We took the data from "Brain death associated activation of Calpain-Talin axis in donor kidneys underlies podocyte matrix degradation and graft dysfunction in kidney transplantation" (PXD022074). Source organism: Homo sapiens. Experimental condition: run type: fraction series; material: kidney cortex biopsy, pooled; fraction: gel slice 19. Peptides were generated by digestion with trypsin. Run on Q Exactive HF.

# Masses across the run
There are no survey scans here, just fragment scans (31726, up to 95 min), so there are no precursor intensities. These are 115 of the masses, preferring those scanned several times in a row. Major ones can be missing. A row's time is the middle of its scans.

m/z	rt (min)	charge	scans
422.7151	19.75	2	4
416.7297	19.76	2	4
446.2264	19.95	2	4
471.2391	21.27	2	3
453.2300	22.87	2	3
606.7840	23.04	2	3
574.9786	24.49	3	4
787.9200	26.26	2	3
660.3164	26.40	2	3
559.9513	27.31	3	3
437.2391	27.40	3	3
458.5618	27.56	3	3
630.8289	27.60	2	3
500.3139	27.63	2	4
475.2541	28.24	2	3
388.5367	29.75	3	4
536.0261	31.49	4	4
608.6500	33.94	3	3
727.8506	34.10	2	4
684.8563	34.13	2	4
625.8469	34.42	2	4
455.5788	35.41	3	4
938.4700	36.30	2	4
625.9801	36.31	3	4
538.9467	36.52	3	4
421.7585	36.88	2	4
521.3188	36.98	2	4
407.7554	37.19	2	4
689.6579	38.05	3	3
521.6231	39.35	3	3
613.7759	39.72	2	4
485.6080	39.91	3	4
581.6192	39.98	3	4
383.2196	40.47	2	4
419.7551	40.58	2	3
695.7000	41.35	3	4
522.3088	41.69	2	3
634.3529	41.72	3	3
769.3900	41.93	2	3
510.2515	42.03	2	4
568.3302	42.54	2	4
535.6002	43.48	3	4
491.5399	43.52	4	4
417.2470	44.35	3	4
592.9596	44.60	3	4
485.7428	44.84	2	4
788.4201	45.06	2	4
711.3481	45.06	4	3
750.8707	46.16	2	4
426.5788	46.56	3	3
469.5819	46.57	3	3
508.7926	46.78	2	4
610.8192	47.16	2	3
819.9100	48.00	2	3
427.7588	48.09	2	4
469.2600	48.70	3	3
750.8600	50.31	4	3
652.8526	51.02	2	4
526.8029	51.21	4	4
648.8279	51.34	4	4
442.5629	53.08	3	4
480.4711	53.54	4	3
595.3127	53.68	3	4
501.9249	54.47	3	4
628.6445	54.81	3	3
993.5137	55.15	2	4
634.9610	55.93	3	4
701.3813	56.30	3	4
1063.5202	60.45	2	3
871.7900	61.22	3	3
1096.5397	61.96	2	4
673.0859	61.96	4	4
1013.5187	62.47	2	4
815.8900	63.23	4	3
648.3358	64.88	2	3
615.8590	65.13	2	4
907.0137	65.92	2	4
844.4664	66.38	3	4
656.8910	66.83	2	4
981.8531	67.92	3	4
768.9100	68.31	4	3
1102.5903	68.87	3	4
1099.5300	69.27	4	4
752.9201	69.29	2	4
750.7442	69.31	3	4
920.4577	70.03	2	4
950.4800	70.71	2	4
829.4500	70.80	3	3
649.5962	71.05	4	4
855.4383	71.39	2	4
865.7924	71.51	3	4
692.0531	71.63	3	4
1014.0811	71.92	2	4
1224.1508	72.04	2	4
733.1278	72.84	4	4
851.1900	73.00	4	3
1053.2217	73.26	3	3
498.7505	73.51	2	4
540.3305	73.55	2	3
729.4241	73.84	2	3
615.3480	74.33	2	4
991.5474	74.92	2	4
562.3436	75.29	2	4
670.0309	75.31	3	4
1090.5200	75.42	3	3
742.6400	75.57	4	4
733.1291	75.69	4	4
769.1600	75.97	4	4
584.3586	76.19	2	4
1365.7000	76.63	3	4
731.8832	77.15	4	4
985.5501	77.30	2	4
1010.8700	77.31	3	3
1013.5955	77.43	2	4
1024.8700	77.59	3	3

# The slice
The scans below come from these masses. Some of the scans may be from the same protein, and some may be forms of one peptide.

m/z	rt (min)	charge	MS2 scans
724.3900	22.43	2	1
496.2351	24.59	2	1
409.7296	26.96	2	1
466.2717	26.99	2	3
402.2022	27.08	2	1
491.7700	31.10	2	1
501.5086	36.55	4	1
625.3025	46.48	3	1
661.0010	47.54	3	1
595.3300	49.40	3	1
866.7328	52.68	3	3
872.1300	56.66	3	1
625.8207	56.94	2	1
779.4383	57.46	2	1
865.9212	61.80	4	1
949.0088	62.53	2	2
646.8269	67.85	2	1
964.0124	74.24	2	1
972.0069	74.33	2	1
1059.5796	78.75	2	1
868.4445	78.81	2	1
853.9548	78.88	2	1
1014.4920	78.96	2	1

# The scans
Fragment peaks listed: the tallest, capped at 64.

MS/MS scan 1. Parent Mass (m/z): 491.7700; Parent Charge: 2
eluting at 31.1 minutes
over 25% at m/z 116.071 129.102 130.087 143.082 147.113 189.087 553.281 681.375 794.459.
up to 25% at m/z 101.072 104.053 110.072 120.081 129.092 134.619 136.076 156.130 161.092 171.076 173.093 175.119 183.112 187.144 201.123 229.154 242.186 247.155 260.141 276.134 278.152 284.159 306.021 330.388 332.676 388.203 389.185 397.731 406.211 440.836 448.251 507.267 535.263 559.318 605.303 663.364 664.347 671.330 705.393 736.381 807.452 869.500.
Possible sequences: {"STIKFQMK": "fairly high, 90%"}
Protein: Large ribosomal subunit protein uL1 (RPL10A, P62906)
Peak assignments:
imm. Q 101.072
imm. M 104.053
imm. F 120.081
y1-H2O 129.102
y1-NH3 130.087
y1 147.113
a2 161.092
b2-H2O 171.076
b2 189.087
int IK 242.186
y2-H2O 260.141
int FQ 276.134
y2 278.152
b3-H2O 284.159
y5-NH3(2+) 332.676
y3-H2O 388.203
y3-NH3 389.185
y6(2+) 397.731
y3 406.211
y4 553.281
b5-H2O 559.318
y5-NH3 664.347
y5 681.375
b6 705.393
y6 794.459

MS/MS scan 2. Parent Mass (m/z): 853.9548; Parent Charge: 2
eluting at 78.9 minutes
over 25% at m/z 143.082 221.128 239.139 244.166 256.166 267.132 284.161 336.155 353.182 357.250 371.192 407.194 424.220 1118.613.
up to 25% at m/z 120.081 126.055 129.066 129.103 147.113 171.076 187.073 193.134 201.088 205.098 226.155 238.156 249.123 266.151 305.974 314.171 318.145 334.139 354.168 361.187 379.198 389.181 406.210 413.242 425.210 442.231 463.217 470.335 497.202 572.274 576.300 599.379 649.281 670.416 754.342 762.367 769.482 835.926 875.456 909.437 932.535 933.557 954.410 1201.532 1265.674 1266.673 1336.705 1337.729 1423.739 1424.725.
Possible sequences: {"[+42.0106]-QLSAFGEYVAEILPK": "medium, 75%", "anything else": "very low, 25%"}
Protein: NADH dehydrogenase [ubiquinone] iron-sulfur protein 3, mitochondrial (NDUFS3, O75489), if the peptide is right
Peak assignments:
imm. F 120.081
y1-H2O 129.103
a1 143.082
y1 147.113
b1 171.076
int GE 187.073
int AE 201.088
int FG 205.098
y2-H2O 226.155
y2 244.166
a2 256.166
b2-H2O 266.151
b2-NH3 267.132
b2 284.161
int AEI 314.171
int FGE 334.139
b3-H2O 353.182
b3-NH3 354.168
y3 357.250
b3 371.192
int VAEI 413.242
b4-H2O 424.220
b4-NH3 425.210
b4 442.231
int EYVA 463.217
y4 470.335
int FGEY 497.202
b5-NH3 572.274
y5 599.379
y6 670.416
y7 769.482
y8 932.535
y10 1118.613
y11 1265.674
y11 isotope 1266.673
y12 1336.705
y13 1423.739

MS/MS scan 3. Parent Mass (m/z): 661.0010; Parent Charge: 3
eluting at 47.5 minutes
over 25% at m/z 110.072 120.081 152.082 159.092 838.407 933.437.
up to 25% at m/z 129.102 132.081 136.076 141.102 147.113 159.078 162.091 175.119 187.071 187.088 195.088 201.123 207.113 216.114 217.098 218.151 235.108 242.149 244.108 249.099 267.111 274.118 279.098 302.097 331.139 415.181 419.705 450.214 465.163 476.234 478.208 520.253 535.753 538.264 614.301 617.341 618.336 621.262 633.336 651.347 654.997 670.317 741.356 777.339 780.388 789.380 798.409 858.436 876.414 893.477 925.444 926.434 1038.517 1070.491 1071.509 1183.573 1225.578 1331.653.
Possible sequences: {"[+42.0106]-HSASLIFLHGSGDSGQGLR": "medium, 80%", "anything else": "very low, 20%"}
Protein: Lysophospholipase-like protein 1 (LYPLAL1, Q5VWZ2), if the peptide is right
Peak assignments:
imm. H 110.072
imm. F 120.081
a1 152.082
int SA 159.078
y1 175.119
int HG 195.088
int SL 201.123
b2-H2O 249.099
b2 267.111
b5-H2O 520.253
y11(2+) 535.753
b5 538.264
y6 617.341
b6-H2O 633.336
b6 651.347
precursor-H2O(3+) 654.997
y8 789.380
b7 798.409
b17-H2O(2+) 838.407
y9 876.414
b8-H2O 893.477
y10 933.437
y11 1070.491
y12 1183.573

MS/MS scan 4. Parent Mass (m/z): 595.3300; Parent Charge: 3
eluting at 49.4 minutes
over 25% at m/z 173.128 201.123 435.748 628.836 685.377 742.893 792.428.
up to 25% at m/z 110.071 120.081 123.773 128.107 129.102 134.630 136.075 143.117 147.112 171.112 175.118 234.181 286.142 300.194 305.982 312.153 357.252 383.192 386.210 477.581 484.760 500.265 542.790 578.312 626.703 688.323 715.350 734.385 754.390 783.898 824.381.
Possible sequences: {"SLVDLTAVDVPTRQNR": "high, 99%"}
Protein: NADH dehydrogenase [ubiquinone] iron-sulfur protein 3, mitochondrial (NDUFS3, O75489)
Peak assignments:
int AV-CO 143.117
int AV 171.112
a2 173.128
y1 175.118
b2 201.123
b3 300.194
int DVP 312.153
y6(2+) 386.210
y7(2+) 435.748
y9(2+) 542.790
y10(2+) 578.312
y11(2+) 628.836
y12(2+) 685.377
y13-NH3(2+) 734.385
y13(2+) 742.893
y6-NH3 754.390
y14(2+) 792.428

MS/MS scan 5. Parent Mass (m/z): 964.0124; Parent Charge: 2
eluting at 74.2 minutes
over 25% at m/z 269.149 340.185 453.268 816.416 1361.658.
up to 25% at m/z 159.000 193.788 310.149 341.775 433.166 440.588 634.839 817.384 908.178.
Possible sequences: {"[+26.0157]-ELAILLGM[+15.9949]LDPAEKDEK": "low, 40%", "anything else": "low, 60%"}
Protein: Peroxiredoxin-6 (PRDX6, P30041), if the peptide is right
Peak assignments:
b2 269.149
b3 340.185
b4 453.268
y7 816.416
y12 1361.658

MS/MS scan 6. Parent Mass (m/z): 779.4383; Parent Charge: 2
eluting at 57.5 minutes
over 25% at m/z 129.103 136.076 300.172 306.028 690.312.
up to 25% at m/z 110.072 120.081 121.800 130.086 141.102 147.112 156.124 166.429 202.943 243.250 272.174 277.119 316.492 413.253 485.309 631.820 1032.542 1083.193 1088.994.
Possible sequences: {"LWILTKLPGEMEK": "fairly high, 90%"}
Protein: Lysophospholipase-like protein 1 (LYPLAL1, Q5VWZ2)
Peak assignments:
y1-H2O 129.103
y1-NH3 130.086
y1 147.112
a2 272.174
b2 300.172
b3 413.253
y6 690.312
y9 1032.542

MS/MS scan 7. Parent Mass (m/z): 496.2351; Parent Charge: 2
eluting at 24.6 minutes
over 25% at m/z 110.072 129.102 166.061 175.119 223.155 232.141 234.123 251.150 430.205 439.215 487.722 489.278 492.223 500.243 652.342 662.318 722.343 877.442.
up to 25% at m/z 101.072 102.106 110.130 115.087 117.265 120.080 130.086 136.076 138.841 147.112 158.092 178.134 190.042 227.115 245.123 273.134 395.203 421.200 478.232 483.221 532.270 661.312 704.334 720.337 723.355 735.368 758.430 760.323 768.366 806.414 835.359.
Possible sequences: {"RDLDMEGR": "high, 98%"}
Protein: Phosphatidylcholine transfer protein (PCTP, Q9UKL6)
Peak assignments:
y1-NH3 158.092
y1 175.119
y2 232.141
b4-NH3 483.221
precursor-NH3(2+) 487.722
y4 492.223
b4 500.243
y6 720.337
b6 760.323
y7 835.359

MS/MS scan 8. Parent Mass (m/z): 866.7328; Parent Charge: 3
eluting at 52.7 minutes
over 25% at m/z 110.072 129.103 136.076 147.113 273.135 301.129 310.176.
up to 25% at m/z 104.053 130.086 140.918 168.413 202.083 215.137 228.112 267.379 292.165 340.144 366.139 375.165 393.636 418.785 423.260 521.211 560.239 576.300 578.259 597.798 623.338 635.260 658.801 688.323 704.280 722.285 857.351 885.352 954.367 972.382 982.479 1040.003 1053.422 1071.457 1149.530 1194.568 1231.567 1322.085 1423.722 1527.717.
Possible sequences: {"HYGYNSYSVSNSEKDIMAEIYK": "high, 99%"}
Protein: Cathepsin B (CTSB, P07858)
Peak assignments:
imm. M 104.053
imm. H 110.072
y1-H2O 129.103
y1-NH3 130.086
imm. Y 136.076
y1 147.113
int NS 202.083
a2 273.135
y2-H2O 292.165
b2 301.129
y2 310.176
b3-H2O 340.144
y3 423.260
b4 521.211
y5 623.338
b5 635.260
b6-H2O 704.280
b6 722.285
b15-H2O(2+) 857.351
b7 885.352
b8-H2O 954.367
b8 972.382
y8 982.479
b9 1071.457
y20(2+) 1149.530
y13 1527.717

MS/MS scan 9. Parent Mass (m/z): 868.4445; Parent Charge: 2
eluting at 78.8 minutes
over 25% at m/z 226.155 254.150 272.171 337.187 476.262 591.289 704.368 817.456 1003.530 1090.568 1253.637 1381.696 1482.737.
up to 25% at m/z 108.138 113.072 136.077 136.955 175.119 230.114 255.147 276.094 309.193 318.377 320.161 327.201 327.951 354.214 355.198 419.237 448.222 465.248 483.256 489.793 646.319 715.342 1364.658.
Possible sequences: {"[+26.0157]-NLTQYSWLLDGFPR": "fairly high, 85%", "anything else": "very low, 15%"}
Protein: GTP:AMP phosphotransferase AK3, mitochondrial (AK3, Q9UIJ7)
Peak assignments:
a1 113.072
imm. Y 136.077
y1 175.119
a2 226.155
int TQ 230.114
b2 254.150
y2-NH3 255.147
y2 272.171
a3 327.201
b3-H2O 337.187
b3 355.198
y3 419.237
b4-H2O 465.248
y4 476.262
b4 483.256
y5 591.289
b5 646.319
y6 704.368
b6-H2O 715.342
y7 817.456
y8 1003.530
y9 1090.568
y10 1253.637
y11-NH3 1364.658
y11 1381.696
y12 1482.737

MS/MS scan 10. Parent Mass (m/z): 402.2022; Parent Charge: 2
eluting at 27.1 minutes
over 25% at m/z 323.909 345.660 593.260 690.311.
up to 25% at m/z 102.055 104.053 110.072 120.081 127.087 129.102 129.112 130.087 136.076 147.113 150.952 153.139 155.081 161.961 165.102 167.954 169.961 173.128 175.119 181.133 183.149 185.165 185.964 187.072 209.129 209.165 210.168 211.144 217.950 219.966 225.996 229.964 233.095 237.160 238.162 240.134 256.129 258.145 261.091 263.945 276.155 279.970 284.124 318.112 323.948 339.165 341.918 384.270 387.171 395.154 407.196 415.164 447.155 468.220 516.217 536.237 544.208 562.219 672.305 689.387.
Possible sequences: {"LPGEMEK": "high, 99%"}
Protein: Lysophospholipase-like protein 1 (LYPLAL1, Q5VWZ2)
Peak assignments:
imm. E 102.055
imm. M 104.053
int PG-CO 127.087
y1-H2O 129.102
y1-NH3 130.087
y1 147.113
int PG 155.081
a2 183.149
int GE 187.072
b2 211.144
int EM-CO 233.095
y2-H2O 258.145
int EM 261.091
y2 276.155
int PGE 284.124
int GEM 318.112
y6(2+) 345.660
y3 407.196
int PGEM 415.164
int GEME 447.155
y4 536.237
int PGEME 544.208
y5 593.260
y6-H2O 672.305
y6 690.311

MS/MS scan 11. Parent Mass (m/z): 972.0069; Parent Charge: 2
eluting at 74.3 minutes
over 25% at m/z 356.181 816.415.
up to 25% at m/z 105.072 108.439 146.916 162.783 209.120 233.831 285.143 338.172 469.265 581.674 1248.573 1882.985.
Possible sequences: {"[+42.0106]-ELAILLGM[+15.9949]LDPAEKDEK": "low, 40%", "anything else": "low, 60%"}
Protein: Peroxiredoxin-6 (PRDX6, P30041), if the peptide is right
Peak assignments:
b2 285.143
b3-H2O 338.172
b3 356.181
b4 469.265
y7 816.415
y11 1248.573

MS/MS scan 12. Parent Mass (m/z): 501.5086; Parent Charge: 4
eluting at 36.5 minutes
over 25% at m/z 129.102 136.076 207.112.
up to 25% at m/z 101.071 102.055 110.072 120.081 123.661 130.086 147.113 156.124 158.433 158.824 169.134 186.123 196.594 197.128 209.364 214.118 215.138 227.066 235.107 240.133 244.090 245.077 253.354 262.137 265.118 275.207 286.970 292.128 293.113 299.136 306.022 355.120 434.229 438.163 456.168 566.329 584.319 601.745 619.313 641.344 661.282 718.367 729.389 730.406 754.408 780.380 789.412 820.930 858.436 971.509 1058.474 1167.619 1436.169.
Possible sequences: {"AYEDQTKPVLEYYQKK": "high, 99%"}
Protein: GTP:AMP phosphotransferase AK3, mitochondrial (AK3, Q9UIJ7)
Peak assignments:
imm. Q 101.071
imm. E 102.055
y1-H2O 129.102
y1-NH3 130.086
imm. Y 136.076
y1 147.113
int PV-CO 169.134
int PV 197.128
a2 207.112
int ED-H2O 227.066
b2 235.107
int DQ 244.090
int ED 245.077
int YE-CO 265.118
y2 275.207
int YQ 292.128
int YE 293.113
y4 566.329
y9(2+) 584.319
y5 729.389
y12-NH3(2+) 754.408
y6 858.436
y7 971.509
y9 1167.619

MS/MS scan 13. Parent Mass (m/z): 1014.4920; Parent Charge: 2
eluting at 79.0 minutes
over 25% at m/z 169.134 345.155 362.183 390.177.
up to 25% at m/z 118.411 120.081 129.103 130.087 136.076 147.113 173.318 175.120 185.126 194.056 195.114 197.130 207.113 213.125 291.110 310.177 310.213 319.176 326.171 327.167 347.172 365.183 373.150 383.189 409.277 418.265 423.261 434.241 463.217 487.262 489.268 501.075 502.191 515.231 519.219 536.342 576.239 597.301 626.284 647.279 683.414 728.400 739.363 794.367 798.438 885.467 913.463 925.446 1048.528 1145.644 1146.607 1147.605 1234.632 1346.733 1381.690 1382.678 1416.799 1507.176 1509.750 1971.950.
Possible sequences: no reliable match

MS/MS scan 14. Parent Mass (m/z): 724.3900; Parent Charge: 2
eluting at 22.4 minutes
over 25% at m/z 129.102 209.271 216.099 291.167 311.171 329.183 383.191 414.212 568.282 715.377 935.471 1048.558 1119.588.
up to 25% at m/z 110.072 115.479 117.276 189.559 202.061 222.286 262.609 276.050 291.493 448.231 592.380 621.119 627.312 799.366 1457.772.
Possible sequences: {"QSLAIESDGKKGSK": "fairly high, 90%"}
Protein: Phosphatidylcholine transfer protein (PCTP, Q9UKL6)
Peak assignments:
y1-H2O 129.102
b2 216.099
y3 291.167
b3-H2O 311.171
b3 329.183
b4-NH3 383.191
precursor-H2O(2+) 715.377
y9 935.471
y10 1048.558
y11 1119.588

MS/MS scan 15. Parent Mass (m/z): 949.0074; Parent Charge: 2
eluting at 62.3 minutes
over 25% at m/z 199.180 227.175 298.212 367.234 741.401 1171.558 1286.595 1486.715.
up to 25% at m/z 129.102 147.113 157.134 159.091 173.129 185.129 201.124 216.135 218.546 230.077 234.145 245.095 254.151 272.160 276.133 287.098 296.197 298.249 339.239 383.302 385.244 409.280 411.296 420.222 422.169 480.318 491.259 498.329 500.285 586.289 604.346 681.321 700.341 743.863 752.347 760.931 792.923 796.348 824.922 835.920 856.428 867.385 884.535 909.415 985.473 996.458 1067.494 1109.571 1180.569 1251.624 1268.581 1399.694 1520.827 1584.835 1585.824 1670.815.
Possible sequences: {"LIALSIDSVEDHLAWSK": "high, 99%"}
Protein: Peroxiredoxin-6 (PRDX6, P30041)
Peak assignments:
y1-H2O 129.102
y1 147.113
int IA-CO 157.134
imm. W 159.091
int LS-CO 173.129
int IA 185.129
a2 199.180
int LS 201.124
y2-H2O 216.135
b2 227.175
y2 234.145
int ALS-H2O 254.151
int ALS 272.160
b3 298.212
a4 383.302
int IALS 385.244
b4 411.296
y3 420.222
b5-H2O 480.318
y4 491.259
b5 498.329
y10(2+) 586.289
y5 604.346
y12(2+) 700.341
y6 741.401
y13(2+) 743.863
y15(2+) 835.920
y7 856.428
y8 985.473
y10 1171.558
y11-H2O 1268.581
y11 1286.595
y12 1399.694
y13 1486.715
y15 1670.815

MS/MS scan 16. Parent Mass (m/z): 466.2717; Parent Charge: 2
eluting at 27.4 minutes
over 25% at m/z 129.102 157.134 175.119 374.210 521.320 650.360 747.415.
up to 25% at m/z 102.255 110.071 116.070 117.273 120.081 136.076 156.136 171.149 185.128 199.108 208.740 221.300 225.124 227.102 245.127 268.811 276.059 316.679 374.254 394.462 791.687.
Possible sequences: {"LAPEFAKR": "high, 99%"}
Protein: Peroxiredoxin-6 (PRDX6, P30041)
Peak assignments:
imm. F 120.081
a2 157.134
y1 175.119
b2 185.128
int PE-CO 199.108
int PE 227.102
y5-H2O(2+) 316.679
y6(2+) 374.210
y3 374.254
y4 521.320
y5 650.360
y6 747.415

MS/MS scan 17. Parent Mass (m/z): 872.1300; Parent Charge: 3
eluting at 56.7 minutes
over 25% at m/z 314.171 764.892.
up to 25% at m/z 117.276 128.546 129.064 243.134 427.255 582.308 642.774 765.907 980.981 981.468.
Possible sequences: {"ELAILLGM[+15.9949]LDPAEKDEKGMPVTAR picked at isotope +1": "low, 60%", "anything else": "low, 40%"}
Protein: Peroxiredoxin-6 (PRDX6, P30041), if the peptide is right
Peak assignments:
b2 243.134
b3 314.171
b4 427.255
y14(2+) 764.892
y18(2+) 980.981

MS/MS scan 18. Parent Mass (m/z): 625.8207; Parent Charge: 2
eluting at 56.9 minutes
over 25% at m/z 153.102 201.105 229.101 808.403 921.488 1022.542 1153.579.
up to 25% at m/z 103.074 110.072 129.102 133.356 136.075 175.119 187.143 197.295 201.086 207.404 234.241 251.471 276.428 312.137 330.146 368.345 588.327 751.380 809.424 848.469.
Possible sequences: {"PMTLGYWNIR": "high, 99%"}
Protein: Glutathione S-transferase Mu 2 (GSTM2, P28161)
Peak assignments:
imm. Y 136.075
y1 175.119
a2 201.105
b2 229.101
b3-H2O 312.137
b3 330.146
y4 588.327
y5 751.380
y6 808.403
y7 921.488
y8 1022.542
y9 1153.579

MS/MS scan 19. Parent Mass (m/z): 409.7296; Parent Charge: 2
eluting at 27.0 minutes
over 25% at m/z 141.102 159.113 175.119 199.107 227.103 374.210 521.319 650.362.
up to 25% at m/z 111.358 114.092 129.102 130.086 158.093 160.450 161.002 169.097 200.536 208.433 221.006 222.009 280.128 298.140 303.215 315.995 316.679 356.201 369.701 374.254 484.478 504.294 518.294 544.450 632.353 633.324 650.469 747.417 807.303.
Compared with scan 16, the neutral mass is about 113.08 Da lighter. The peaks in common include scan 16's y1, y3, y4, y5, y6 and y6(2+).
Possible sequences: {"APEFAKR": "high, 99%"}
Protein: Peroxiredoxin-6 (PRDX6, P30041)
Peak assignments:
a2 141.102
y1-NH3 158.093
b2 169.097
y1 175.119
int PE-CO 199.107
int PE 227.103
b3-H2O 280.128
b3 298.140
y2 303.215
y5-H2O(2+) 316.679
y6(2+) 374.210
y3 374.254
y4-NH3 504.294
y4 521.319
y5-H2O 632.353
y5 650.362
y6 747.417

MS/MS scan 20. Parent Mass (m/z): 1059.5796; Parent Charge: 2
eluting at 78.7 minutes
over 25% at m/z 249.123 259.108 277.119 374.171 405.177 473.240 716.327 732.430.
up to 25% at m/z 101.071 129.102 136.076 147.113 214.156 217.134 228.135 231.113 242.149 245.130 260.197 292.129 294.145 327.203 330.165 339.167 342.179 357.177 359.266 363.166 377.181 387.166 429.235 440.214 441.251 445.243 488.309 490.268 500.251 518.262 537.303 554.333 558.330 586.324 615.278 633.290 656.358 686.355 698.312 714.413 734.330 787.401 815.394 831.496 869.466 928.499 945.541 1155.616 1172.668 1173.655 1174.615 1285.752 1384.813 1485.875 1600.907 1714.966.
Possible sequences: {"[+42.0106]-AYQIDTVINLNVPFEVIK": "fairly high, 85%", "anything else": "very low, 15%"}
Protein: GTP:AMP phosphotransferase AK3, mitochondrial (AK3, Q9UIJ7)
Peak assignments:
imm. Q 101.071
y1-H2O 129.102
imm. Y 136.076
y1 147.113
int QI-CO 214.156
int PF-CO 217.134
int IN 228.135
int QI 242.149
int PF 245.130
a2 249.123
b2-H2O 259.108
y2 260.197
b2 277.119
int YQ 292.129
int VIN 327.203
int IDT 330.165
int NLN 342.179
int QID 357.177
y3 359.266
int PFE 374.171
a3 377.181
b3-H2O 387.166
b3 405.177
int IDTV 429.235
int VPFE 473.240
y4 488.309
a4 490.268
b4-H2O 500.251
b4 518.262
int PFEVI 586.324
b5-H2O 615.278
b5 633.290
y6-H2O 714.413
b6-H2O 716.327
y6 732.430
b6 734.330
b7-H2O 815.394
y7 831.496
y8 945.541
b10-H2O 1155.616
y10 1172.668
y11 1285.752
y12 1384.813
y13 1485.875
y14 1600.907

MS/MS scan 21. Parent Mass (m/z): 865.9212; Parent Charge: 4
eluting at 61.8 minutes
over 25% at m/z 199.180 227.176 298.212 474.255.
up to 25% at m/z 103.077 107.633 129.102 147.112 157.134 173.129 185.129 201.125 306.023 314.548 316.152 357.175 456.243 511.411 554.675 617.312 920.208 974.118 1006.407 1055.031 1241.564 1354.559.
Against scan 15, the neutral mass is about 1563.66 Da heavier. The peaks in common include that scan's b2, b3 and y1.
Possible sequences: {"LIALSIDSVEDHLAWSKDINAYNC[+57.0215]EEPTEK": "low, 60%", "anything else": "low, 40%"}
Protein: Peroxiredoxin-6 (PRDX6, P30041), if the peptide is right
Peak assignments:
y1-H2O 129.102
y1 147.112
int IA-CO 157.134
int LS-CO 173.129
int IA 185.129
a2 199.180
int LS 201.125
b2 227.176
b3 298.212
int SID 316.152
y4-H2O 456.243
y4 474.255
y8 1006.407
y11 1354.559

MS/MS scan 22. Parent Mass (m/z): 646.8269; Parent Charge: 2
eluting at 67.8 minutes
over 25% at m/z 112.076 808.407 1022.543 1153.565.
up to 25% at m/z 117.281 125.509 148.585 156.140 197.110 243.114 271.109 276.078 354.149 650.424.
Compared with scan 18, the neutral mass is about 42.01 Da heavier. The peaks in common include that scan's y6, y8 and y9. Moved by the same mass: scan 18's b2 to 271.109.
Possible sequences: {"[+42.0106]-PMTLGYWNIR": "fairly high, 90%"}
Protein: Glutathione S-transferase Mu 2 (GSTM2, P28161)
Peak assignments:
a1 112.076
a2 243.114
b2 271.109
b3-H2O 354.149
y6 808.407
y8 1022.543
y9 1153.565

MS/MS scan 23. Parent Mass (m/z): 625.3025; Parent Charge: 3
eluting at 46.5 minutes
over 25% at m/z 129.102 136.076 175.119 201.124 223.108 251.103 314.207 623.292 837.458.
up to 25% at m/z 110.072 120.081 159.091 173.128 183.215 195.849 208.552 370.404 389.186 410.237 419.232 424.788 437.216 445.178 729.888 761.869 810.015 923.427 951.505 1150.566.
Possible sequences: {"SYTPM[+15.9949]KGGISNVWFDR": "fairly high, 90%"}
Protein: Lysophospholipase-like protein 1 (LYPLAL1, Q5VWZ2)
Peak assignments:
imm. F 120.081
imm. Y 136.076
imm. W 159.091
int IS-CO 173.128
y1 175.119
int IS 201.124
a2 223.108
b2 251.103
y3 437.216
y4 623.292
y13(2+) 761.869
y7 923.427
y10 1150.566

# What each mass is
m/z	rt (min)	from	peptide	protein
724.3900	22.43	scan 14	QSLAIESDGKKGSK	PCTP
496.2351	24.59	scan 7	RDLDMEGR	PCTP
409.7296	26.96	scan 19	APEFAKR	PRDX6
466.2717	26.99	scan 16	LAPEFAKR	PRDX6
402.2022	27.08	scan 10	LPGEMEK	LYPLAL1
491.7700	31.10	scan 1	STIKFQMK	RPL10A
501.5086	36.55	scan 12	AYEDQTKPVLEYYQKK	AK3
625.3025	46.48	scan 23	SYTPM[+15.9949]KGGISNVWFDR	LYPLAL1
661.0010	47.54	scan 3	[+42.0106]-HSASLIFLHGSGDSGQGLR (uncertain)	LYPLAL1, if the peptide is right
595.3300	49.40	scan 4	SLVDLTAVDVPTRQNR	NDUFS3
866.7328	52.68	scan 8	HYGYNSYSVSNSEKDIMAEIYK	CTSB
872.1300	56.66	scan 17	ELAILLGM[+15.9949]LDPAEKDEKGMPVTAR picked at isotope +1 (uncertain)	PRDX6, if the peptide is right
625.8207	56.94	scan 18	PMTLGYWNIR	GSTM2
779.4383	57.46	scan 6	LWILTKLPGEMEK	LYPLAL1
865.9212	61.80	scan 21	LIALSIDSVEDHLAWSKDINAYNC[+57.0215]EEPTEK (uncertain)	PRDX6, if the peptide is right
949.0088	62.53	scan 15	LIALSIDSVEDHLAWSK	PRDX6
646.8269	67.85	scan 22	[+42.0106]-PMTLGYWNIR	GSTM2
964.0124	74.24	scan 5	[+26.0157]-ELAILLGM[+15.9949]LDPAEKDEK (only a guess)	PRDX6, if the peptide is right
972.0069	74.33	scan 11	[+42.0106]-ELAILLGM[+15.9949]LDPAEKDEK (only a guess)	PRDX6, if the peptide is right
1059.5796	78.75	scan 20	[+42.0106]-AYQIDTVINLNVPFEVIK	AK3
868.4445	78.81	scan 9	[+26.0157]-NLTQYSWLLDGFPR	AK3
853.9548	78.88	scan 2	[+42.0106]-QLSAFGEYVAEILPK (uncertain)	NDUFS3, if the peptide is right
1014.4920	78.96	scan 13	unassigned	-

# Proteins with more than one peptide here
- Scans 6, 10 and 23: 3 peptides of Lysophospholipase-like protein 1 (LYPLAL1, Q5VWZ2). These scans cover residues 65-80 and 223-235 of its 237 residues. Scan 3 may belong here too.
- Scans 7 and 14: 2 peptides of Phosphatidylcholine transfer protein (PCTP, Q9UKL6). These scans cover residues 121-128 and 157-170 of its 214 residues.
- Scans 9, 12 and 20: 3 peptides of GTP:AMP phosphotransferase AK3, mitochondrial (AK3, Q9UIJ7). These scans cover residues 81-94, 105-122 and 175-190 of its 227 residues.
- Scans 15, 16 and 19: 3 peptides of Peroxiredoxin-6 (PRDX6, P30041). These scans cover residues 57-64 and 68-84 of its 224 residues. Scans 5, 11, 17 and 21 may belong here too.